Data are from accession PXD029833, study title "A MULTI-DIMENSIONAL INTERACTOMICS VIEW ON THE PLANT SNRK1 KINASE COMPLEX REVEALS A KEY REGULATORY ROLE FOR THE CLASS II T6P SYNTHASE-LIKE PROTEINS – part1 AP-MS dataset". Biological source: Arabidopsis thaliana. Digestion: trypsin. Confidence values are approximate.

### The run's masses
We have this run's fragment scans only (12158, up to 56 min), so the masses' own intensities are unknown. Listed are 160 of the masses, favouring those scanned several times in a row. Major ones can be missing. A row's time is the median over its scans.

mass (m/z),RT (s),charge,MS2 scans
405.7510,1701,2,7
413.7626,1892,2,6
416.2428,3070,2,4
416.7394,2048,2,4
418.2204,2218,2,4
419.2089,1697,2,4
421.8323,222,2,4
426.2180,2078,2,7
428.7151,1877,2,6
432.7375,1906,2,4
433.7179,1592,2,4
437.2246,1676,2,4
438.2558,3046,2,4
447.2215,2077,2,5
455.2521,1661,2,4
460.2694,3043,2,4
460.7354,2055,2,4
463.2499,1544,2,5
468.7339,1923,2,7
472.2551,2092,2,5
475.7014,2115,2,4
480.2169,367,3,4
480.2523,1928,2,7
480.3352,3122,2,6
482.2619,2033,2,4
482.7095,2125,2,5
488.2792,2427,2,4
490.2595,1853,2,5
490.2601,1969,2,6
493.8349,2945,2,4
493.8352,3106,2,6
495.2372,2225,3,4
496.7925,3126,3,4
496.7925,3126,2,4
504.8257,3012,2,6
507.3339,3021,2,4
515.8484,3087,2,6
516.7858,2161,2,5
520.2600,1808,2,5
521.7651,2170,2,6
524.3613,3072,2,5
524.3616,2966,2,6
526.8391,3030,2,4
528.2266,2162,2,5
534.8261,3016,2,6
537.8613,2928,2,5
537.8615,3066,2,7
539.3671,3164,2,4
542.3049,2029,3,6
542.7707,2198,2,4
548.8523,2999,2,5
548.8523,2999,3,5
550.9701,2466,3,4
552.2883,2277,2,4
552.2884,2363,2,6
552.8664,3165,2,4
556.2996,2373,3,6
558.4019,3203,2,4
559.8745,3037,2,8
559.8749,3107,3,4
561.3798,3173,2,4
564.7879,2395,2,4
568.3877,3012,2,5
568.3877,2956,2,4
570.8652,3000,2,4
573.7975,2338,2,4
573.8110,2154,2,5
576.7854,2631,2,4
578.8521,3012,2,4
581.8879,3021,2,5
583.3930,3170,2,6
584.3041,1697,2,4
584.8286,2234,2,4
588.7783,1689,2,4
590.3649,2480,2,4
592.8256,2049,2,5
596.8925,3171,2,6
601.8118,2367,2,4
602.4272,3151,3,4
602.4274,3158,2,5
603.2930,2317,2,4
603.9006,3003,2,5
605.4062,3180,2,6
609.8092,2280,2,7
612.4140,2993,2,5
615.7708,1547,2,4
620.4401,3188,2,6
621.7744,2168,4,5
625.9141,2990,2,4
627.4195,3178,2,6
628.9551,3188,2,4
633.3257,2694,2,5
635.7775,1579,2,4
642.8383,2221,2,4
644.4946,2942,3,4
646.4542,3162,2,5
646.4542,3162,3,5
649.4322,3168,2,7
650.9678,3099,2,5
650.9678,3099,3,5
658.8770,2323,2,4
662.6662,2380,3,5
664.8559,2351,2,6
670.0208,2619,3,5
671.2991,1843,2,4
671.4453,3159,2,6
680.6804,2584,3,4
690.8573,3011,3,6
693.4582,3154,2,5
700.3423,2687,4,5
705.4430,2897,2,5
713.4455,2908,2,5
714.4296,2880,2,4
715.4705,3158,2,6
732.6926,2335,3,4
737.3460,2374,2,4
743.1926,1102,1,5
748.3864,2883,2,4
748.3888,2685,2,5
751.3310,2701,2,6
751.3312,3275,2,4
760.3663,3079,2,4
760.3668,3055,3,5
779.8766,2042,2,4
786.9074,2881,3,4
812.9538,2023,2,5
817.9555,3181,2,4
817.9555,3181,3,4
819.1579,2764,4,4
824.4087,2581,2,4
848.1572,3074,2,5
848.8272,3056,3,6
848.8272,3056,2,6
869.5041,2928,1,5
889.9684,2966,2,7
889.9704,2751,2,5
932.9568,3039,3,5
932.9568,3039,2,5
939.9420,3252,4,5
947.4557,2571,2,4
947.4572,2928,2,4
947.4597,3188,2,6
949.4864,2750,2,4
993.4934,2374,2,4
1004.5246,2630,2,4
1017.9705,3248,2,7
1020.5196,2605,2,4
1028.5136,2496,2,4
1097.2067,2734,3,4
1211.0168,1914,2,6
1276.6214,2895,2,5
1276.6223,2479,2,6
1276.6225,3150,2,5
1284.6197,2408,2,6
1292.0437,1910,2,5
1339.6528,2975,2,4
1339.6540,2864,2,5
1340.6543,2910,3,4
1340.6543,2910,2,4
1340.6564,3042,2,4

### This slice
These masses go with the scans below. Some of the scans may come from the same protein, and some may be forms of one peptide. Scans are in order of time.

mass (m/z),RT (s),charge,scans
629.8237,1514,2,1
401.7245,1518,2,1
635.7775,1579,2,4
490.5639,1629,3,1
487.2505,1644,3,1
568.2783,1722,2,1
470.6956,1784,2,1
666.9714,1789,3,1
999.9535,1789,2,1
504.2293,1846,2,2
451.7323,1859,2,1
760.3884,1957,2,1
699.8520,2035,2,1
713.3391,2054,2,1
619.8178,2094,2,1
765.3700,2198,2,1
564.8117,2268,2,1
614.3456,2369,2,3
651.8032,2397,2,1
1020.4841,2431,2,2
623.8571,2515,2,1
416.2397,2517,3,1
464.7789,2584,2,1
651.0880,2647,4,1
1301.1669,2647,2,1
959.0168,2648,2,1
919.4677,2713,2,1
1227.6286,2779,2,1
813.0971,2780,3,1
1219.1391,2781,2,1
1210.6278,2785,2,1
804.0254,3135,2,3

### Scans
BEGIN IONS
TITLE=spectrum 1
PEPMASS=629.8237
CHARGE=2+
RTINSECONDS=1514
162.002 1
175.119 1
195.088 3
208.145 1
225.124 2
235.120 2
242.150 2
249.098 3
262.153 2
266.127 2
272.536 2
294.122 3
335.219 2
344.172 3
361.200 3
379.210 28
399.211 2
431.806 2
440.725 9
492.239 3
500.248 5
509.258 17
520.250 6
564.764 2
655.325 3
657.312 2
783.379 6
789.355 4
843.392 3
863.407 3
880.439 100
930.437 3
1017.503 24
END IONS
Interpreted peaks: 175.119 [y1], 225.124 [b2-NH3], 235.120 [int. HP], 242.150 [b2], 262.153 [y2], 266.127 [int. QH], 361.200 [b3-H2O], 379.210 [b3], 399.211 [y3], 440.725 [y7 2+], 500.248 [y8-H2O 2+], 509.258 [y8 2+], 564.764 [y9-NH3 2+], 655.325 [y5], 783.379 [y6], 863.407 [y7-NH3], 880.439 [y7], 1017.503 [y8]
Assignment: LQHPQQQHSR
Match confidence: 0.99
From: Cyclin-dependent kinase C-2 (CDKC-2, Q8W4P1)

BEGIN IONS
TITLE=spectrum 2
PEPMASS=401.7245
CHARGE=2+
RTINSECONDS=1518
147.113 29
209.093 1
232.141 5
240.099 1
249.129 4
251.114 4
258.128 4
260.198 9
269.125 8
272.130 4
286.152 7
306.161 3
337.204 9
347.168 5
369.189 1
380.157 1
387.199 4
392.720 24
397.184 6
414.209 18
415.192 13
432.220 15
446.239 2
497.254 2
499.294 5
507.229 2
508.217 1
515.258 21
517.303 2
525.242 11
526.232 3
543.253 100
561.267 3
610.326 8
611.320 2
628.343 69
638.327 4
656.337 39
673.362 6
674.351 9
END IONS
Interpreted peaks: 147.113 [y1], 260.198 [y2], 269.125 [b2-NH3], 272.130 [b5 2+], 286.152 [b2], 337.204 [y6 2+], 387.199 [a3], 392.720 [p-H2O 2+], 397.184 [b3-H2O], 414.209 [int. REAG], 415.192 [b3], 515.258 [a5], 517.303 [y5], 525.242 [b5-H2O], 526.232 [b5-NH3], 543.253 [b5], 628.343 [a6], 638.327 [b6-H2O], 656.337 [b6]
Assignment: EREAGIK
Match confidence: 0.55

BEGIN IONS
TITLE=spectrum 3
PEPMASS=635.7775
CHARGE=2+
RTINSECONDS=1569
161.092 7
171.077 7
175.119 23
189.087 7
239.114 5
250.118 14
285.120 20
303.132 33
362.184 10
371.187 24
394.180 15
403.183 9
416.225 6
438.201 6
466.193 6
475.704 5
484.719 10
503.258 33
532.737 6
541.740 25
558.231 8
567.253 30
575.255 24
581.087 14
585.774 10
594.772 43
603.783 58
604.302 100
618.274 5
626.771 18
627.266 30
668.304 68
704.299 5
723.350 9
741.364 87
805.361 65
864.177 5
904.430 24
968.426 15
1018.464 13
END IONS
Interpreted peaks: 161.092 [a2], 171.077 [b2-H2O], 175.119 [y1], 189.087 [b2], 239.114 [int. HT], 285.120 [b3-H2O], 303.132 [b3], 371.187 [y7-CH4SO 2+], 394.180 [y7-H2O 2+], 403.183 [y7 2+], 416.225 [y4-CH4SO], 438.201 [a4], 466.193 [b4], 484.719 [y8 2+], 503.258 [y5-CH4SO], 532.737 [y9-H2O 2+], 541.740 [y9 2+], 567.253 [y5], 603.783 [p-CH4SO 2+], 604.302 [y6-CH4SO], 626.771 [p-H2O 2+], 627.266 [p-NH3 2+], 668.304 [y6], 704.299 [b6], 741.364 [y7-CH4SO], 805.361 [y7], 904.430 [y8-CH4SO], 968.426 [y8], 1018.464 [y9-CH4SO]
Assignment: STNYHTSM[Oxidation]SAR
Match confidence: 0.99
From: SUPPRESSOR-OF-WHITE-APRICOT/SURP RNA-binding domain containing protein 1 (SWAP1, O49570)

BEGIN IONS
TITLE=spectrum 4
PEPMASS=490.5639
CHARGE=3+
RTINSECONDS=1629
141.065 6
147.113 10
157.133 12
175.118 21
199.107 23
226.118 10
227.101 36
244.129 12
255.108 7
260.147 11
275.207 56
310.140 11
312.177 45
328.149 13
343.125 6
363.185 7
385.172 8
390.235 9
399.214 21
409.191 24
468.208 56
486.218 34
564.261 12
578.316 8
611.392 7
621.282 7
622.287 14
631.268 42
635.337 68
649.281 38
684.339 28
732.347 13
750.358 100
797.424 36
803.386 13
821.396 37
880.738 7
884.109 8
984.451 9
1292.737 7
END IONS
Interpreted peaks: 147.113 [y1], 199.107 [a2], 227.101 [b2], 244.129 [int. DK], 275.207 [y2], 310.140 [b3-H2O], 328.149 [b3], 385.172 [b4], 390.235 [y3], 468.208 [b5-H2O], 486.218 [b5], 578.316 [y5], 621.282 [a6], 622.287 [y12 2+], 631.268 [b6-H2O], 635.337 [y6], 649.281 [b6], 732.347 [y7-H2O], 750.358 [y7], 803.386 [y8-H2O], 821.396 [y8], 984.451 [y9]
Assignment: PETGTYADGSTDKK
Match confidence: 0.99
From: SUPPRESSOR-OF-WHITE-APRICOT/SURP RNA-binding domain containing protein 1 (SWAP1, O49570)

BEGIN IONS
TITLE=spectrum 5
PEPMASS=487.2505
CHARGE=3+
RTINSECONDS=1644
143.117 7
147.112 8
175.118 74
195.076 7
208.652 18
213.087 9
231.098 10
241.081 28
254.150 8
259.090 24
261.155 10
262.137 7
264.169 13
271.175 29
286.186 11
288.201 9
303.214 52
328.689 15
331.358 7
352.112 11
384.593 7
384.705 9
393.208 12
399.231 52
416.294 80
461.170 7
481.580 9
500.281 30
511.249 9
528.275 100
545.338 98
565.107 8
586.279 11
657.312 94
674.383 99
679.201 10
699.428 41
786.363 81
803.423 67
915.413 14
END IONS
Interpreted peaks: 175.118 [y1], 208.652 [y3 2+], 231.098 [int. EE-CO], 241.081 [int. EE-H2O], 254.150 [b2-NH3], 259.090 [int. EE], 264.169 [y4-H2O 2+], 271.175 [b2], 286.186 [y2-NH3], 303.214 [y2], 328.689 [y5-H2O 2+], 393.208 [y6-H2O 2+], 399.231 [b3], 416.294 [y3], 481.580 [p-NH3 3+], 500.281 [a4], 511.249 [b4-NH3], 528.275 [b4], 545.338 [y4], 586.279 [y9-H2O 2+], 657.312 [b5], 674.383 [y5], 786.363 [b6], 803.423 [y6], 915.413 [b7]
Assignment: K[Methyl]QQEEEEELKR
Match confidence: 0.90
From: U1-type domain-containing protein (C24_LOCUS11720, A0A5S9XA42)

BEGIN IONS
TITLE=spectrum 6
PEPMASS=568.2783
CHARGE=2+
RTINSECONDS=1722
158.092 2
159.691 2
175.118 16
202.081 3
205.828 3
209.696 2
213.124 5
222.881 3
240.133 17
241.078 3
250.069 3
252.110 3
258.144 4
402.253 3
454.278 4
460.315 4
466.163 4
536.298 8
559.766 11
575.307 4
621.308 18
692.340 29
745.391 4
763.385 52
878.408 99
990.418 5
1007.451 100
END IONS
Interpreted peaks: 158.092 [y1-NH3], 175.118 [y1], 240.133 [b2-H2O], 258.144 [b2], 559.766 [p-NH3 2+], 621.308 [y5], 692.340 [y6], 763.385 [y7], 878.408 [y8], 990.418 [y9-NH3], 1007.451 [y9]
Assignment: KEDAANNFAR
Match confidence: 0.99
From: Tubulin alpha-6 chain (TUBA6, P29511) (or a close relative)

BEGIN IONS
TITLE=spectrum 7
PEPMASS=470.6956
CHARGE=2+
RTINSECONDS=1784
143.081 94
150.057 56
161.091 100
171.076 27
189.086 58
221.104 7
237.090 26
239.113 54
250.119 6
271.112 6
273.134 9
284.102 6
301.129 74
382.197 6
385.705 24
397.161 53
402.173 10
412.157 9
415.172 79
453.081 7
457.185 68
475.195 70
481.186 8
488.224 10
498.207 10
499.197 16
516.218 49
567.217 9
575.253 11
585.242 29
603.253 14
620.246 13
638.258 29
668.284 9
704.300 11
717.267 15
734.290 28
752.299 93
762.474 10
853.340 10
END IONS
Relative to scan 3, the neutral mass is about 330.16 Da lighter. The peaks in common include scan 3's b2 and b6. Shifted by that mass: that scan's y5 to 237.090 (y2 here), y7 to 475.195 (y4 here), y8 to 638.258 (y5 here).
Interpreted peaks: 150.057 [y1], 161.091 [a2], 171.076 [b2-H2O], 189.086 [b2], 221.104 [int. HT-H2O], 237.090 [y2], 239.113 [int. HT], 273.134 [int. YH-CO], 301.129 [int. YH], 402.173 [int. YHT], 415.172 [int. NYH], 457.185 [y4-H2O], 475.195 [y4], 516.218 [int. TNYH], 575.253 [a5], 585.242 [b5-H2O], 603.253 [b5], 620.246 [y5-H2O], 638.258 [y5], 704.300 [b6], 734.290 [y6-H2O], 752.299 [y6], 853.340 [y7]
Assignment: STNYHTSM
Match confidence: 0.99
From: SUPPRESSOR-OF-WHITE-APRICOT/SURP RNA-binding domain containing protein 1 (SWAP1, O49570)

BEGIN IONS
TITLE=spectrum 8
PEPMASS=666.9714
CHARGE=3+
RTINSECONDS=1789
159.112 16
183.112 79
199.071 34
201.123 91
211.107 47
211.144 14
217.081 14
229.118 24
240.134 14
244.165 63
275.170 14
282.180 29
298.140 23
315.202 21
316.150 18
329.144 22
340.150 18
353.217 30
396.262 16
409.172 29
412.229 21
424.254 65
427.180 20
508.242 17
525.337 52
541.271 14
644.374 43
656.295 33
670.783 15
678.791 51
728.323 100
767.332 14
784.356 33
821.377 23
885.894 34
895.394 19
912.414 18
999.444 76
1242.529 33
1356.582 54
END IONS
Interpreted peaks: 199.071 [int. ES-H2O], 201.123 [a2], 211.107 [b2-H2O], 217.081 [int. ES], 229.118 [b2], 275.170 [y2], 298.140 [int. VES-H2O], 316.150 [int. VES], 329.144 [int. VND], 340.150 [b3-H2O], 412.229 [y3], 427.180 [b4-H2O], 541.271 [y4], 656.295 [y5], 678.791 [y11 2+], 728.323 [y12 2+], 767.332 [y6-NH3], 784.356 [y6], 821.377 [y14 2+], 885.894 [y15 2+], 895.394 [y7-NH3], 912.414 [y7], 999.444 [y8], 1242.529 [y10], 1356.582 [y11]
Assignment: EVESVVNDQSQQDEHQK
Match confidence: 0.99
From: hypothetical protein (At1g27090, A0A178W3A8)

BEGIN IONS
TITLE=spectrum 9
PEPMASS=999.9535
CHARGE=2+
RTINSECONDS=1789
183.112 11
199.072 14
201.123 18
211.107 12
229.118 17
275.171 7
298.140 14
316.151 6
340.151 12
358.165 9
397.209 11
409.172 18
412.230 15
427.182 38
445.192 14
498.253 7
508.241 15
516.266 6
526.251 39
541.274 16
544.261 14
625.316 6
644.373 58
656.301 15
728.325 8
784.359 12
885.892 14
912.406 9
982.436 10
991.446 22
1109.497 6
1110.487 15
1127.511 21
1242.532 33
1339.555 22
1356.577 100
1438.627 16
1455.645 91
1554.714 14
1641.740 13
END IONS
Same neutral mass as scan 8, in a different charge state and at about the same time. The peaks in common include scan 8's y3, y4, y5, y6, y10, y11, y12 2+ and y15 2+.
Interpreted peaks: 201.123 [a2], 211.107 [b2-H2O], 229.118 [b2], 275.171 [y2], 298.140 [int. VES-H2O], 316.151 [int. VES], 340.151 [b3-H2O], 358.165 [b3], 412.230 [y3], 427.182 [b4-H2O], 445.192 [b4], 516.266 [a5], 526.251 [b5-H2O], 541.274 [y4], 544.261 [b5], 625.316 [b6-H2O], 656.301 [y5], 728.325 [y12 2+], 784.359 [y6], 885.892 [y15 2+], 991.446 [p-NH3 2+], 1109.497 [y9-H2O], 1110.487 [y9-NH3], 1127.511 [y9], 1242.532 [y10], 1339.555 [y11-NH3], 1356.577 [y11], 1438.627 [y12-NH3], 1455.645 [y12], 1554.714 [y13], 1641.740 [y14]
Assignment: EVESVVNDQSQQDEHQK
Match confidence: 0.99
From: hypothetical protein (At1g27090, A0A178W3A8)

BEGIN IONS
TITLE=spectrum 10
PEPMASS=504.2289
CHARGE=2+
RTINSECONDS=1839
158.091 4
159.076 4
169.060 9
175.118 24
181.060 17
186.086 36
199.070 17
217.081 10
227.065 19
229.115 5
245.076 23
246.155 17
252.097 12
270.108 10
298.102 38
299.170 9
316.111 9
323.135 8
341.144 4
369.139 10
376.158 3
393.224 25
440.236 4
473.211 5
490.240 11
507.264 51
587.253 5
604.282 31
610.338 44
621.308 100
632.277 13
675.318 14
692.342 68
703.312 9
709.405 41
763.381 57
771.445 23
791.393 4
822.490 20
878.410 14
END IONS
Compared with scan 6, the neutral mass is about 128.10 Da lighter. The peaks in common include that scan's y1, y5, y6, y7 and y8.
Interpreted peaks: 158.091 [y1-NH3], 175.118 [y1], 186.086 [int. AN], 217.081 [a2], 227.065 [b2-H2O], 245.076 [b2], 246.155 [y2], 298.102 [b3-H2O], 316.111 [b3], 369.139 [b4-H2O], 376.158 [int. NNF], 393.224 [y3], 490.240 [y4-NH3], 507.264 [y4], 604.282 [y5-NH3], 621.308 [y5], 675.318 [y6-NH3], 692.342 [y6], 763.381 [y7], 878.410 [y8]
Assignment: EDAANNFAR
Match confidence: 0.99
From: Tubulin alpha-6 chain (TUBA6, P29511) (or a close relative)

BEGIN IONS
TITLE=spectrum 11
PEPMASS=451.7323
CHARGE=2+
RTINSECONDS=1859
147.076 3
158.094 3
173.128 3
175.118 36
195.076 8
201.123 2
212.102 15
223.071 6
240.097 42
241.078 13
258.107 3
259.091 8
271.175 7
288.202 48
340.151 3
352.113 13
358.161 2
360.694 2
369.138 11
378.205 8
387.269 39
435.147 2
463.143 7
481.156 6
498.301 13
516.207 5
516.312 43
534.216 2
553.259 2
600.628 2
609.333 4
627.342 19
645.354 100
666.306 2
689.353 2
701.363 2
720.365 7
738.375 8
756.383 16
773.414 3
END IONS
Interpreted peaks: 158.094 [y1-NH3], 175.118 [y1], 240.097 [b2-H2O], 241.078 [b2-NH3], 258.107 [b2], 259.091 [int. EE], 271.175 [y2-NH3], 288.202 [y2], 340.151 [int. EEV-H2O], 358.161 [int. EEV], 369.138 [b3-H2O], 378.205 [y6-H2O 2+], 387.269 [y3], 498.301 [y4-H2O], 516.312 [y4], 627.342 [y5-H2O], 645.354 [y5], 756.383 [y6-NH3], 773.414 [y6]
Assignment: EQEEVLR
Match confidence: 0.99
From: hypothetical protein (At1g27090, A0A178W3A8)

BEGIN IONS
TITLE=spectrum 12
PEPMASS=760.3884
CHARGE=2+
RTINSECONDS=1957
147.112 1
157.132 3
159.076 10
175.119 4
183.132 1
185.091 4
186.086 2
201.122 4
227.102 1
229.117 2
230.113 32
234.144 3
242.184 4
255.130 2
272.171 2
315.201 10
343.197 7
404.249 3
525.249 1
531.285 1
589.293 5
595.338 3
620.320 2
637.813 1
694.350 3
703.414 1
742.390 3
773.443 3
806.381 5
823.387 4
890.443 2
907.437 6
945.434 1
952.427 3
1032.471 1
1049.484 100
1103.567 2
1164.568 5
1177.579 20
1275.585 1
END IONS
Interpreted peaks: 159.076 [b2], 175.119 [y1], 185.091 [int. SP], 227.102 [int. PE], 230.113 [b3], 242.184 [int. IK], 272.171 [y2], 315.201 [a4], 343.197 [b4], 525.249 [y9 2+], 531.285 [y5], 589.293 [y10 2+], 694.350 [y6], 823.387 [y7], 952.427 [y8], 1049.484 [y9], 1177.579 [y10]
Assignment: SAAIKPEEYTASPR
Match confidence: 0.99
From: FCS-Like Zinc finger 13 (FLZ13, Q8GRN0)

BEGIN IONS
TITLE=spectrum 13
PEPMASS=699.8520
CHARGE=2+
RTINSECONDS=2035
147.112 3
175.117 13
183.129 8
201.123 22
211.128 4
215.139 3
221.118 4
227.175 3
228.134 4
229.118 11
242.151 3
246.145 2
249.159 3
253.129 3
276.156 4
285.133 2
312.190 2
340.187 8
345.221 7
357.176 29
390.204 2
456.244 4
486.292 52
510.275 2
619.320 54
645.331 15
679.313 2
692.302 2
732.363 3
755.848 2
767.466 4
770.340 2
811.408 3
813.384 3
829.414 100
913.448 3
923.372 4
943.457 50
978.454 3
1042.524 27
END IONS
Interpreted peaks: 175.117 [y1], 201.123 [a2], 228.134 [int. QV], 229.118 [b2], 242.151 [int. LQ], 357.176 [b3], 390.204 [y3], 456.244 [b4], 645.331 [y6], 732.363 [y7], 811.408 [y8-H2O], 829.414 [y8], 943.457 [y9], 1042.524 [y10]
Assignment: DLQVNPSPSAQSR
Match confidence: 0.99
From: Decapping 5-like protein (DCP5-L, Q9FH77)

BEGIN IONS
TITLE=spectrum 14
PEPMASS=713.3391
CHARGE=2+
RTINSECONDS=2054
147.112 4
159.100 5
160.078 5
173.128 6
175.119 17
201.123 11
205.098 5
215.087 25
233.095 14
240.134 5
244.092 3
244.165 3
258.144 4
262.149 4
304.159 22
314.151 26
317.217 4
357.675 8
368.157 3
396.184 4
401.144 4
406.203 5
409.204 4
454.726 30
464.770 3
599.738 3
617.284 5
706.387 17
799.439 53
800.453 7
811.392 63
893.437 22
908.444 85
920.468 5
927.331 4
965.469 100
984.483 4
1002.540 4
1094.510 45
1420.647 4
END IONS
Interpreted peaks: 173.128 [int. TV-CO], 175.119 [y1], 201.123 [int. TV], 205.098 [a2], 215.087 [b2-H2O], 233.095 [b2], 262.149 [y2], 314.151 [b3-H2O], 357.675 [y6 2+], 406.203 [y7 2+], 454.726 [y8 2+], 617.284 [y5], 811.392 [y7], 908.444 [y8], 965.469 [y9], 1094.510 [y10]
Assignment: MTVEGPPPPEESR
Match confidence: 0.99
From: Small nuclear ribonucleoprotein-associated protein (At4g20440, A0A384KCA8)

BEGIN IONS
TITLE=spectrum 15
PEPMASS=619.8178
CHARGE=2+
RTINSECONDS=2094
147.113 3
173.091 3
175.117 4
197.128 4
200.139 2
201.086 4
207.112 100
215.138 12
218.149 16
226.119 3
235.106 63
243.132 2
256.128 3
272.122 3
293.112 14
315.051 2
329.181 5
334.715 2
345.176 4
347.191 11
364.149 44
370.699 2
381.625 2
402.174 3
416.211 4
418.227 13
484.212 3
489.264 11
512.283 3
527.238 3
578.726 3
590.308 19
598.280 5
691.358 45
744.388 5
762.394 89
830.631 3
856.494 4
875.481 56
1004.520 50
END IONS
Interpreted peaks: 147.113 [y1], 173.091 [int. AT], 200.139 [y2-H2O], 201.086 [int. AE], 207.112 [a2], 215.138 [int. EI-CO], 218.149 [y2], 235.106 [b2], 243.132 [int. EI], 272.122 [int. AAE], 293.112 [int. YE], 329.181 [y3-H2O], 345.176 [int. ATTA], 347.191 [y3], 364.149 [b3], 418.227 [y4], 489.264 [y5], 590.308 [y6], 691.358 [y7], 744.388 [y8-H2O], 762.394 [y8], 875.481 [y9], 1004.520 [y10]
Assignment: AYEIATTAAEAK
Match confidence: 0.99
From: 14-3-3-like protein GF14 mu (GRF9, Q96299)

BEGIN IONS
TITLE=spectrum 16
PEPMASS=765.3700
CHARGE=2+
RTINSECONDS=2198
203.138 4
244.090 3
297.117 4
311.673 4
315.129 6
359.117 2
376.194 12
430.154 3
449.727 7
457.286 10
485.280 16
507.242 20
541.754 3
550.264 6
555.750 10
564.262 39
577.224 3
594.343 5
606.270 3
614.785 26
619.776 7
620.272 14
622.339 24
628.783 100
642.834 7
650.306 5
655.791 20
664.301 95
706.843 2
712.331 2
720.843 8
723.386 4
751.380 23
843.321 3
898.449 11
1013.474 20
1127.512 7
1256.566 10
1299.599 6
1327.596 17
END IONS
Interpreted peaks: 203.138 [y2], 244.090 [int. NE], 297.117 [int. NEA-H2O], 315.129 [int. NEA], 359.117 [int. DNE], 376.194 [b6 2+], 430.154 [int. DNEA], 449.727 [b7 2+], 457.286 [a4], 485.280 [b4], 507.242 [b8 2+], 555.750 [b9-NH3 2+], 564.262 [b9 2+], 594.343 [a5], 619.776 [b10-H2O 2+], 620.272 [b10-NH3 2+], 622.339 [b5], 628.783 [b10 2+], 655.791 [b11-NH3 2+], 664.301 [b11 2+], 712.331 [b12-NH3 2+], 720.843 [b12 2+], 723.386 [a6], 751.380 [b6], 898.449 [b7], 1013.474 [b8], 1127.512 [b9], 1256.566 [b10], 1299.599 [a11], 1327.596 [b11]
Assignment: RTNLHEFDNEALA
Match confidence: 0.99
From: SUPPRESSOR-OF-WHITE-APRICOT/SURP RNA-binding domain containing protein 1 (SWAP1, O49570)

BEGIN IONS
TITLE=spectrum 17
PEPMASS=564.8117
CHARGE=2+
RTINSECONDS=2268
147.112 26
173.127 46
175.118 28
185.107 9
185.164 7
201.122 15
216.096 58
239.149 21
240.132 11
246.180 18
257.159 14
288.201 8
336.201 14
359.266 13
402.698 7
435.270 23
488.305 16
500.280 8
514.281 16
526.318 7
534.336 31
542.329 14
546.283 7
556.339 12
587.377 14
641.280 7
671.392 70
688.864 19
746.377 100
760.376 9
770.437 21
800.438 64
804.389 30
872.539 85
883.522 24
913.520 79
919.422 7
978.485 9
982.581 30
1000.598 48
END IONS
Interpreted peaks: 175.118 [y1], 216.096 [b2], 288.201 [y2], 336.201 [y5 2+], 435.270 [y3], 534.336 [y4], 671.392 [y5], 800.438 [y6], 913.520 [y7]
Assignment: SQLEHVFIR
Match confidence: 0.99
From: Small nuclear ribonucleoprotein SmD3a (SMD3A, Q9S7E6) (or a close relative)

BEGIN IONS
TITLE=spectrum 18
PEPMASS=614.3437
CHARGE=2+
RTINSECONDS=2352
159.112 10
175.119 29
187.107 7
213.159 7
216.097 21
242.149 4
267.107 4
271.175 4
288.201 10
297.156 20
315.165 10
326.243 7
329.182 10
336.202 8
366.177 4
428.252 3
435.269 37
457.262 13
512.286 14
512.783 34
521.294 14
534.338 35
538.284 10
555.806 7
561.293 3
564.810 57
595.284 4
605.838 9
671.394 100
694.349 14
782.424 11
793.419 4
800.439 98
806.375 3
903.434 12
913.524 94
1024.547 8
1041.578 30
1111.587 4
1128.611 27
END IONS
Against scan 17, this peptide measures about 99.06 Da heavier. Shared peaks include scan 17's y1, y2, y3, y4, y5, y5 2+, y6 and y7. Moved by the same mass: that scan's b2 to 315.165 (b3 here).
Interpreted peaks: 159.112 [a2], 175.119 [y1], 187.107 [b2], 216.097 [int. SQ], 242.149 [int. QL], 267.107 [int. EH], 271.175 [y2-NH3], 288.201 [y2], 297.156 [b3-H2O], 315.165 [b3], 329.182 [int. SQL], 336.202 [y5 2+], 366.177 [int. EHV], 428.252 [b4], 435.269 [y3], 457.262 [y7 2+], 512.286 [y8-H2O 2+], 512.783 [y8-NH3 2+], 521.294 [y8 2+], 534.338 [y4], 555.806 [y9-H2O 2+], 564.810 [y9 2+], 671.394 [y5], 694.349 [b6], 782.424 [y6-H2O], 793.419 [b7], 800.439 [y6], 913.524 [y7], 1024.547 [y8-NH3], 1041.578 [y8], 1111.587 [y9-NH3], 1128.611 [y9]
Assignment: VSQLEHVFIR
Match confidence: 0.99
From: Small nuclear ribonucleoprotein SmD3a (SMD3A, Q9S7E6) (or a close relative)

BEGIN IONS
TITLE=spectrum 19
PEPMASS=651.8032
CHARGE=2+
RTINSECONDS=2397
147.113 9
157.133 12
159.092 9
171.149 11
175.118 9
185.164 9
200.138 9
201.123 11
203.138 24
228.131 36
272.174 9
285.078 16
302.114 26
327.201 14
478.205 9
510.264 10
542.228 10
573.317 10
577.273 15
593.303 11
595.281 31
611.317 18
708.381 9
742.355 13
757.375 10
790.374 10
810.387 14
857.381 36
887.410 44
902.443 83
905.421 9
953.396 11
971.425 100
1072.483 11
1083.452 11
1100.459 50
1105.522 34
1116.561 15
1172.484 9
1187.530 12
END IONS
Interpreted peaks: 203.138 [y2], 542.228 [b9-NH3 2+], 577.273 [b5-H2O], 595.281 [b5], 742.355 [b6], 857.381 [b7], 953.396 [b8-H2O], 971.425 [b8], 1083.452 [b9-NH3], 1100.459 [b9]
Assignment: TNLHEFDNEAL
Match confidence: 0.99
From: SUPPRESSOR-OF-WHITE-APRICOT/SURP RNA-binding domain containing protein 1 (SWAP1, O49570)

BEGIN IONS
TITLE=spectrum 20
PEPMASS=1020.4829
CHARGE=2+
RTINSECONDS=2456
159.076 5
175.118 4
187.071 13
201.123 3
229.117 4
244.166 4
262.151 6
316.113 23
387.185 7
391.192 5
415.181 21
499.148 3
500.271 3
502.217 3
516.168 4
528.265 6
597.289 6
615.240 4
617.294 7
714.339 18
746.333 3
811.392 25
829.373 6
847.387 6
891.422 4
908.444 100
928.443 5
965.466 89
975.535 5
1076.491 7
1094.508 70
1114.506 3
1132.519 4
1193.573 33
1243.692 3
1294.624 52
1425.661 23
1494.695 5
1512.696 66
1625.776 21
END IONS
Against scan 14, the neutral mass is about 614.29 Da heavier. Shared peaks include that scan's y1, y2, y7, y8, y9 and y10. Moved by the same mass: scan 14's b2 to 847.387 (b8 here).
Interpreted peaks: 159.076 [a2], 175.118 [y1], 187.071 [b2], 201.123 [int. IS], 229.117 [int. EV], 262.151 [y2], 316.113 [b3], 387.185 [a4], 391.192 [y3], 415.181 [b4], 500.271 [a5], 528.265 [b5], 597.289 [y11 2+], 714.339 [y6], 746.333 [b7], 811.392 [y7], 829.373 [b8-H2O], 847.387 [b8], 891.422 [y8-NH3], 908.444 [y8], 928.443 [b9-H2O], 965.466 [y9], 1076.491 [y10-H2O], 1094.508 [y10], 1114.506 [b11-H2O], 1132.519 [b11], 1193.573 [y11], 1294.624 [y12], 1425.661 [y13], 1494.695 [y14-H2O], 1512.696 [y14], 1625.776 [y15]
Assignment: GEEVISMTVEGPPPPEESR
Match confidence: 0.99
From: Small nuclear ribonucleoprotein-associated protein (At4g20440, A0A384KCA8)

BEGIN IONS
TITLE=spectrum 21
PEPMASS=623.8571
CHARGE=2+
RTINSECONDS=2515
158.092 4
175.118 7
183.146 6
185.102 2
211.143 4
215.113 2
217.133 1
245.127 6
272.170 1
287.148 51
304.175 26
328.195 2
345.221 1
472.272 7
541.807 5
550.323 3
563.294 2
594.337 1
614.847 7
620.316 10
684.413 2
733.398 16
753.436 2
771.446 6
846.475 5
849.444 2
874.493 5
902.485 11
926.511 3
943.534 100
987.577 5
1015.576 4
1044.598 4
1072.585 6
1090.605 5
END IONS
Interpreted peaks: 158.092 [y1-NH3], 175.118 [y1], 183.146 [int. PI-CO], 211.143 [int. PI], 215.113 [y2-NH3], 287.148 [b2-NH3], 304.175 [b2], 328.195 [y3-NH3], 345.221 [y3], 472.272 [y9 2+], 541.807 [y10-NH3 2+], 550.323 [y10 2+], 563.294 [y5], 614.847 [p-H2O 2+], 620.316 [y6], 684.413 [b6], 733.398 [y7], 753.436 [b7-H2O], 771.446 [b7], 846.475 [y8], 874.493 [a8], 902.485 [b8], 926.511 [y9-NH3], 943.534 [y9], 987.577 [a9], 1015.576 [b9], 1044.598 [a10], 1072.585 [b10]
Assignment: FRPILGSMLGR
Match confidence: 0.99
From: SUPPRESSOR-OF-WHITE-APRICOT/SURP RNA-binding domain containing protein 1 (SWAP1, O49570)

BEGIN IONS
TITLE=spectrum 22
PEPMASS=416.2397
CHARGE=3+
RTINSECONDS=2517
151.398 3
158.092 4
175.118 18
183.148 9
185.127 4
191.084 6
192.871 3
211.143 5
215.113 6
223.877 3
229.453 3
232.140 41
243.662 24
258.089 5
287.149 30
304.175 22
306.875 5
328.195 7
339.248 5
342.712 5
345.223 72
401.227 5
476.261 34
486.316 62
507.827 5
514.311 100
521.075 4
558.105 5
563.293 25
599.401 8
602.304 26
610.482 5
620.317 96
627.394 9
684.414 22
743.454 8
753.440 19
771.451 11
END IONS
Same neutral mass as scan 21, at another charge and at about the same time. The peaks in common include scan 21's b2, b6, b7, y1, y3, y5 and y6.
Interpreted peaks: 158.092 [y1-NH3], 175.118 [y1], 183.148 [int. PI-CO], 211.143 [int. PI], 215.113 [y2-NH3], 232.140 [y2], 287.149 [b2-NH3], 304.175 [b2], 328.195 [y3-NH3], 342.712 [b6 2+], 345.223 [y3], 401.227 [b3], 476.261 [y4], 486.316 [a4], 514.311 [b4], 563.293 [y5], 599.401 [a5], 602.304 [y6-H2O], 620.317 [y6], 627.394 [b5], 684.414 [b6], 743.454 [a7], 753.440 [b7-H2O], 771.451 [b7]
Assignment: FRPILGSMLGR
Match confidence: 0.99
From: SUPPRESSOR-OF-WHITE-APRICOT/SURP RNA-binding domain containing protein 1 (SWAP1, O49570)

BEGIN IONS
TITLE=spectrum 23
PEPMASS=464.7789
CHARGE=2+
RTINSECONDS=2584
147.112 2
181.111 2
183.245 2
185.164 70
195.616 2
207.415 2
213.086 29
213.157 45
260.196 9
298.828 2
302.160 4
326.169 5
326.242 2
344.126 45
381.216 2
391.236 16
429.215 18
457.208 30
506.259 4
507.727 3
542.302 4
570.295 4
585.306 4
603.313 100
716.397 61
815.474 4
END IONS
Interpreted peaks: 147.112 [y1], 185.164 [a2], 213.086 [int. PD], 213.157 [b2], 260.196 [y2], 302.160 [y5 2+], 326.169 [int. IPD], 326.242 [b3], 344.126 [int. PDM], 391.236 [y3], 457.208 [int. IPDM], 506.259 [y4], 585.306 [y5-H2O], 603.313 [y5], 716.397 [y6], 815.474 [y7]
Assignment: LVIPDMLK
Match confidence: 0.99
From: Small nuclear ribonucleoprotein SmD3a (SMD3A, Q9S7E6)

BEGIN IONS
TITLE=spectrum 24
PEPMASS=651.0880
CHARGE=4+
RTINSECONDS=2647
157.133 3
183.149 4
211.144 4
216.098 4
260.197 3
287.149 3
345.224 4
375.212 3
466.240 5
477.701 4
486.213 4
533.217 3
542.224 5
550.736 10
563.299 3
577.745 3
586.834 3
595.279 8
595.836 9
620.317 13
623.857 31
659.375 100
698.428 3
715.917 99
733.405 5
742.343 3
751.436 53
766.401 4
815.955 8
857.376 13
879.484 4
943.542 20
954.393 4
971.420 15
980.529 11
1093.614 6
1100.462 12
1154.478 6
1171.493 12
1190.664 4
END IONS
Compared with scan 19, the neutral mass is about 1298.73 Da heavier. Shared peaks include scan 19's b5, b6, b7, b8 and b9.
Interpreted peaks: 183.149 [int. PI-CO], 211.144 [int. PI], 216.098 [b2], 345.224 [y3], 375.212 [int. AFR], 466.240 [b4], 477.701 [b8-NH3 2+], 486.213 [b8 2+], 542.224 [b9-NH3 2+], 550.736 [b9 2+], 563.299 [y5], 577.745 [b10-NH3 2+], 595.279 [b5], 620.317 [y6], 623.857 [y11 2+], 659.375 [y12 2+], 715.917 [y13 2+], 733.405 [y7], 742.343 [b6], 751.436 [y14 2+], 815.955 [y15 2+], 857.376 [b7], 943.542 [y9], 954.393 [b8-NH3], 971.420 [b8], 1100.462 [b9], 1154.478 [b10-NH3], 1171.493 [b10]
Assignment: TNLHEFDNEALAFRPILGSMLGR
Match confidence: 0.99
From: SUPPRESSOR-OF-WHITE-APRICOT/SURP RNA-binding domain containing protein 1 (SWAP1, O49570)

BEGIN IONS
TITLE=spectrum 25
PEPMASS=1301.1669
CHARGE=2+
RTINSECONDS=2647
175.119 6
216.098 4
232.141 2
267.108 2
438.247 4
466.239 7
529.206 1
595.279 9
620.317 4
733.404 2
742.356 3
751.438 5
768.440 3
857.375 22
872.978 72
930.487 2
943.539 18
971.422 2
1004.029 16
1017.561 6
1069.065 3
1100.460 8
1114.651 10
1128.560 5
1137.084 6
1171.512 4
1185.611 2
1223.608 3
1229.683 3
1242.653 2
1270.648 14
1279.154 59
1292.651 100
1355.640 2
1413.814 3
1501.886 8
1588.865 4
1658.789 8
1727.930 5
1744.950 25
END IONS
Same neutral mass as scan 24, at another charge and at about the same time. Shared peaks include that scan's b7, b8, b9, b10, y6, y7, y9 and y14 2+.
Interpreted peaks: 175.119 [y1], 216.098 [b2], 232.141 [y2], 267.108 [int. HE], 438.247 [a4], 466.239 [b4], 529.206 [int. HEFD], 595.279 [b5], 620.317 [y6], 733.404 [y7], 742.356 [b6], 751.438 [y14 2+], 857.375 [b7], 872.978 [y16 2+], 930.487 [y17 2+], 943.539 [y9], 971.422 [b8], 1004.029 [y18 2+], 1100.460 [b9], 1128.560 [y20-NH3 2+], 1137.084 [y20 2+], 1171.512 [b10], 1185.611 [b21 2+], 1229.683 [y11-NH3], 1292.651 [p-NH3 2+], 1355.640 [b12], 1413.814 [y13-NH3], 1501.886 [y14], 1658.789 [b14], 1727.930 [y16-NH3], 1744.950 [y16]
Assignment: TNLHEFDNEALAFRPILGSMLGR
Match confidence: 0.99
From: SUPPRESSOR-OF-WHITE-APRICOT/SURP RNA-binding domain containing protein 1 (SWAP1, O49570)

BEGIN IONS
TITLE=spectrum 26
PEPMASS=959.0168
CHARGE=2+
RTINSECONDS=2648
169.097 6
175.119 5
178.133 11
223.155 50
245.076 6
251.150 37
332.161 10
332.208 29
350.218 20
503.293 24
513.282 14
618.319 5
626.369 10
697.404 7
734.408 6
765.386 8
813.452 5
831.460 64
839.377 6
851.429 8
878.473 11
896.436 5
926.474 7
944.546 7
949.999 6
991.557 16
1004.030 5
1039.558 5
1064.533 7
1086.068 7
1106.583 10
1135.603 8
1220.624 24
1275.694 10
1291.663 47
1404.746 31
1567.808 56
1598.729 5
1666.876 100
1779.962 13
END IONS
Interpreted peaks: 175.119 [y1], 223.155 [a2], 251.150 [b2], 332.208 [b3-H2O], 350.218 [b3], 503.293 [y4], 513.282 [b4], 618.319 [y5], 626.369 [b5], 697.404 [b6], 765.386 [y6], 878.473 [y7], 926.474 [b8], 991.557 [y8], 1039.558 [b9], 1106.583 [y9], 1135.603 [b10-NH3], 1220.624 [y10], 1291.663 [y11], 1404.746 [y12], 1567.808 [y13], 1666.876 [y14], 1779.962 [y15]
Assignment: HIVYLANDILFDSLQR
Match confidence: 0.99
From: SUPPRESSOR-OF-WHITE-APRICOT/SURP RNA-binding domain containing protein 1 (SWAP1, O49570)

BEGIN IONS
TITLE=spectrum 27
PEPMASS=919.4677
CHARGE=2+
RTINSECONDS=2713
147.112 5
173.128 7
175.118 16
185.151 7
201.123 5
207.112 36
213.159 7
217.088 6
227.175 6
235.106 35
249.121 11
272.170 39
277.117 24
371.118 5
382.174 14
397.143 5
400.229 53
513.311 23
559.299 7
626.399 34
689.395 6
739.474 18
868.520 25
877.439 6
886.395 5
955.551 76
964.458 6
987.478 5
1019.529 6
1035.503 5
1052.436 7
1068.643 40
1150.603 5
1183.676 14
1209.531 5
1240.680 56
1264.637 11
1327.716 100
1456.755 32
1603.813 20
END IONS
Interpreted peaks: 173.128 [int. LS-CO], 175.118 [y1], 201.123 [int. LS], 207.112 [a2], 227.175 [int. LL], 235.106 [b2], 249.121 [int. FE-CO], 272.170 [y2], 277.117 [int. FE], 382.174 [b3], 400.229 [y3], 513.311 [y4], 626.399 [y5], 739.474 [y6], 868.520 [y7], 955.551 [y8], 1068.643 [y9], 1240.680 [y11], 1327.716 [y12], 1456.755 [y13], 1603.813 [y14]
Assignment: SFFESGDLSELLIQPR
Match confidence: 0.99
From: Aspartokinase 1, chloroplastic (AK1, Q9LYU8)

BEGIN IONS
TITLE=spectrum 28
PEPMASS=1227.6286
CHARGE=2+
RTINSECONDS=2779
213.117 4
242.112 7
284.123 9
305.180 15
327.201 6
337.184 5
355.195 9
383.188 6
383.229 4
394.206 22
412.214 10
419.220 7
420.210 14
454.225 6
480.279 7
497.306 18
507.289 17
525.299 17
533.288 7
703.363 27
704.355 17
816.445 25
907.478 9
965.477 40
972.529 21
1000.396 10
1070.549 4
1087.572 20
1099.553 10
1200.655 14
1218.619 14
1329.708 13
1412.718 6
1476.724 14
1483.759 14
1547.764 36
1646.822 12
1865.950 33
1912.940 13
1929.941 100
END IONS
Interpreted peaks: 242.112 [int. SGP], 284.123 [int. PAD], 305.180 [y3], 327.201 [int. GVLG], 355.195 [int. LSGP], 383.188 [int. PADV], 394.206 [b5-H2O], 412.214 [b5], 419.220 [y4], 454.225 [int. PADVA], 497.306 [a6], 507.289 [b6-H2O], 525.299 [b6], 703.363 [y7], 816.445 [y8], 907.478 [b10], 965.477 [y19 2+], 972.529 [y10], 1070.549 [y21 2+], 1087.572 [y11], 1200.655 [y12], 1218.619 [p-H2O 2+], 1329.708 [y13], 1412.718 [y14-CH4SO], 1476.724 [y14], 1483.759 [y15-CH4SO], 1547.764 [y15], 1646.822 [y16], 1865.950 [y19-CH4SO], 1912.940 [y19-NH3], 1929.941 [y19]
Assignment: GLSGPLPADVAM[Oxidation]ELN[Deamidated]GVLGNLNGTK
Match confidence: 0.95
From: SUPPRESSOR-OF-WHITE-APRICOT/SURP RNA-binding domain containing protein 1 (SWAP1, O49570)

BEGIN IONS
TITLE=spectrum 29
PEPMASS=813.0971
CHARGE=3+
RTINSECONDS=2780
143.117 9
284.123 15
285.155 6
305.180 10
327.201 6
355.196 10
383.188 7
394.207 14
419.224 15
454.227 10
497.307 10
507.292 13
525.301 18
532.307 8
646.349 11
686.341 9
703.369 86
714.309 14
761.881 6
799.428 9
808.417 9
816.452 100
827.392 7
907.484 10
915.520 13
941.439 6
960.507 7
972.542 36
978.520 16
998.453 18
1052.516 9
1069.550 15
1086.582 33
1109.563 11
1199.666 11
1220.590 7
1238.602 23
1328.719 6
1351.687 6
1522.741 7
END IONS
Compared with scan 28, the neutral mass is about 16.97 Da lighter. The peaks in common include that scan's b6, b10, y3, y4, y7, y8 and y10.
Interpreted peaks: 143.117 [a2], 284.123 [int. PAD], 285.155 [int. LNG], 305.180 [y3], 327.201 [int. GVLG], 355.196 [int. LSGP], 383.188 [int. PADV], 394.207 [b5-H2O], 419.224 [y4], 454.227 [int. PADVA], 497.307 [a6], 507.292 [b6-H2O], 525.301 [b6], 532.307 [y5], 646.349 [y6], 686.341 [y7-NH3], 703.369 [y7], 799.428 [y8-NH3], 808.417 [b9], 816.452 [y8], 907.484 [b10], 915.520 [y9], 960.507 [b11-H2O], 972.542 [y10], 978.520 [b11], 1069.550 [y11-NH3], 1086.582 [y11], 1109.563 [b12], 1199.666 [y12], 1220.590 [b13-H2O], 1238.602 [b13], 1328.719 [y13], 1351.687 [b14], 1522.741 [b16]
Assignment: GLSGPLPADVAMELNGVLGNLNGTK
Match confidence: 0.99
From: SUPPRESSOR-OF-WHITE-APRICOT/SURP RNA-binding domain containing protein 1 (SWAP1, O49570)

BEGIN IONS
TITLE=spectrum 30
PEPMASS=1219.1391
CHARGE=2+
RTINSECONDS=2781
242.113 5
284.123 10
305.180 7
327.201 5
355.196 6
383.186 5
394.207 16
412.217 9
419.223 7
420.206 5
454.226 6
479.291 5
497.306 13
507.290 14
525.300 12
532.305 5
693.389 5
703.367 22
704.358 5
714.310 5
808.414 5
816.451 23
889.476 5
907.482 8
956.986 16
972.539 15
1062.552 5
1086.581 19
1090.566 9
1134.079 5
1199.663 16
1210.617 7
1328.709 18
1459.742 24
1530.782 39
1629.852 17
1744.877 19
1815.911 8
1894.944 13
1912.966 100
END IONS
The same neutral mass as scan 29, at another charge and at about the same time. The peaks in common include that scan's y4, y5, y7, y8, y10, y11, y12 and y13.
Interpreted peaks: 242.113 [int. SGP], 284.123 [int. PAD], 305.180 [y3], 327.201 [int. GVLG], 355.196 [int. LSGP], 394.207 [b5-H2O], 412.217 [b5], 419.223 [y4], 454.226 [int. PADVA], 497.306 [a6], 507.290 [b6-H2O], 525.300 [b6], 532.305 [y5], 693.389 [b8], 703.367 [y7], 808.414 [b9], 816.451 [y8], 889.476 [b10-H2O], 907.482 [b10], 956.986 [y19 2+], 972.539 [y10], 1086.581 [y11], 1090.566 [y22 2+], 1134.079 [y23 2+], 1199.663 [y12], 1210.617 [p-NH3 2+], 1328.709 [y13], 1459.742 [y14], 1530.782 [y15], 1629.852 [y16], 1744.877 [y17], 1815.911 [y18], 1894.944 [y19-H2O], 1912.966 [y19]
Assignment: GLSGPLPADVAMELNGVLGNLNGTK
Match confidence: 0.98
From: SUPPRESSOR-OF-WHITE-APRICOT/SURP RNA-binding domain containing protein 1 (SWAP1, O49570)

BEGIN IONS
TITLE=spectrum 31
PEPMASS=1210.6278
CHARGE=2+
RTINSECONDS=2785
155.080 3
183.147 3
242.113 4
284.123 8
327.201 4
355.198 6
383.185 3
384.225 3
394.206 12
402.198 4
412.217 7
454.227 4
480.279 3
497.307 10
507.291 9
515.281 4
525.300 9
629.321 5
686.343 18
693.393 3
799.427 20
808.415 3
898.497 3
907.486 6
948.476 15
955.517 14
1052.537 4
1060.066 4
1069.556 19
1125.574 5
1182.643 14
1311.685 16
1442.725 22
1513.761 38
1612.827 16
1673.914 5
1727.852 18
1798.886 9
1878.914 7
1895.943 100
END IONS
Compared with scan 30, the neutral mass is about 17.02 Da lighter. Shared peaks include that scan's b5, b6, b8, b9 and b10. Shifted by that mass: scan 30's y4 to 402.198, y5 to 515.281, y7 to 686.343, y8 to 799.427, y10 to 955.517.
Interpreted peaks: 155.080 [int. GP], 242.113 [int. SGP], 284.123 [int. PAD], 327.201 [int. GVLG], 355.198 [int. LSGP], 384.225 [a5], 394.206 [b5-H2O], 402.198 [y4], 412.217 [b5], 454.227 [int. PADVA], 497.307 [a6], 507.291 [b6-H2O], 515.281 [y5], 525.300 [b6], 629.321 [y6], 686.343 [y7], 693.393 [b8], 799.427 [y8], 808.415 [b9], 898.497 [y9], 907.486 [b10], 948.476 [y19 2+], 955.517 [y10], 1052.537 [y11-NH3], 1069.556 [y11], 1125.574 [y23 2+], 1182.643 [y12], 1311.685 [y13], 1442.725 [y14], 1513.761 [y15], 1612.827 [y16], 1727.852 [y17], 1798.886 [y18], 1878.914 [y19-NH3], 1895.943 [y19]
Assignment: GLSGPLPADVAMELNGVLGNLN[Ammonia-loss]GTK
Match confidence: 0.70
From: SUPPRESSOR-OF-WHITE-APRICOT/SURP RNA-binding domain containing protein 1 (SWAP1, O49570), if the peptide is right

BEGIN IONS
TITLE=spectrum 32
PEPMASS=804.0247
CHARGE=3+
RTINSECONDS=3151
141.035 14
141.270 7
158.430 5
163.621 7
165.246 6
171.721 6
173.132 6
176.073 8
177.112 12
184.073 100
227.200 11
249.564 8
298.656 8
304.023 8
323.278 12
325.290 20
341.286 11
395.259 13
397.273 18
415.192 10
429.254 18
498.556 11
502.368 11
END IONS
Interpreted peaks: no assignments
Assignment: unknown

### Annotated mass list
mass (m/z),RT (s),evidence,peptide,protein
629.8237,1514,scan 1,LQHPQQQHSR,CDKC-2
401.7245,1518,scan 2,EREAGIK (uncertain),-
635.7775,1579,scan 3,STNYHTSM[Oxidation]SAR,SWAP1
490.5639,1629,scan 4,PETGTYADGSTDKK,SWAP1
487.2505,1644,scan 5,K[Methyl]QQEEEEELKR,U1-type domain-containing protein (A0A5S9XA42)
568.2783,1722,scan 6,KEDAANNFAR,TUBA6 (or a close relative)
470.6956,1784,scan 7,STNYHTSM,SWAP1
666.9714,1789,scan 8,EVESVVNDQSQQDEHQK,hypothetical protein (A0A178W3A8)
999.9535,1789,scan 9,EVESVVNDQSQQDEHQK,hypothetical protein (A0A178W3A8)
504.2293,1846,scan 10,EDAANNFAR,TUBA6 (or a close relative)
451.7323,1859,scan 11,EQEEVLR,hypothetical protein (A0A178W3A8)
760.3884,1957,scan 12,SAAIKPEEYTASPR,FLZ13
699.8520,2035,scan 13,DLQVNPSPSAQSR,DCP5-L
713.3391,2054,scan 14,MTVEGPPPPEESR,Small nuclear ribonucleoprotein-associated protein (A0A384KCA8)
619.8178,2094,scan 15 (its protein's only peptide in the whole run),AYEIATTAAEAK,GRF9 (rests on one peptide)
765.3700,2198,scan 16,RTNLHEFDNEALA,SWAP1
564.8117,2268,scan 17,SQLEHVFIR,SMD3A (or a close relative)
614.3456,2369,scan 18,VSQLEHVFIR,SMD3A (or a close relative)
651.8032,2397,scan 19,TNLHEFDNEAL,SWAP1
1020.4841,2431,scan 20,GEEVISMTVEGPPPPEESR,Small nuclear ribonucleoprotein-associated protein (A0A384KCA8)
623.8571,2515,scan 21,FRPILGSMLGR,SWAP1
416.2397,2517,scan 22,FRPILGSMLGR,SWAP1
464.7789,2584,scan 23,LVIPDMLK,SMD3A
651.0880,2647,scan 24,TNLHEFDNEALAFRPILGSMLGR,SWAP1
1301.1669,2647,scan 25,TNLHEFDNEALAFRPILGSMLGR,SWAP1
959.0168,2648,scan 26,HIVYLANDILFDSLQR,SWAP1
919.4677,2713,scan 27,SFFESGDLSELLIQPR,AK1
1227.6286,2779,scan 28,GLSGPLPADVAM[Oxidation]ELN[Deamidated]GVLGNLNGTK,SWAP1
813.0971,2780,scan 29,GLSGPLPADVAMELNGVLGNLNGTK,SWAP1
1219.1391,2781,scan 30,GLSGPLPADVAMELNGVLGNLNGTK,SWAP1
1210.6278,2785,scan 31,GLSGPLPADVAMELNGVLGNLN[Ammonia-loss]GTK (uncertain),"SWAP1, if the peptide is right"
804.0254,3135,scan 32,unassigned,-

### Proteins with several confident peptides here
- Scans 3, 4, 7, 16, 19, 21, 22, 24, 25, 26, 28, 29 and 30: 9 peptides of SUPPRESSOR-OF-WHITE-APRICOT/SURP RNA-binding domain containing protein 1 (SWAP1, O49570). These scans cover residues 262-286, 325-364, 591-604 and 636-646 of its 650 residues. Scan 31 may belong here too.
- Scans 6 and 10: 2 peptides of Tubulin alpha-6 chain (TUBA6, P29511). These scans cover residues 96-105 of its 450 residues. Each could also come from a close relative.
- Scans 8, 9 and 11: 2 peptides of hypothetical protein (At1g27090, A0A178W3A8). These scans cover residues 48-54 and 286-302 of its 420 residues.
- Scans 14 and 20: 2 peptides of Small nuclear ribonucleoprotein-associated protein (At4g20440, A0A384KCA8). These scans cover residues 76-94 of its 257 residues.
- Scans 17, 18 and 23: 3 peptides of Small nuclear ribonucleoprotein SmD3a (SMD3A, Q9S7E6). These scans cover residues 57-66 and 73-80 of its 128 residues. 2 of the peptides could also come from a close relative.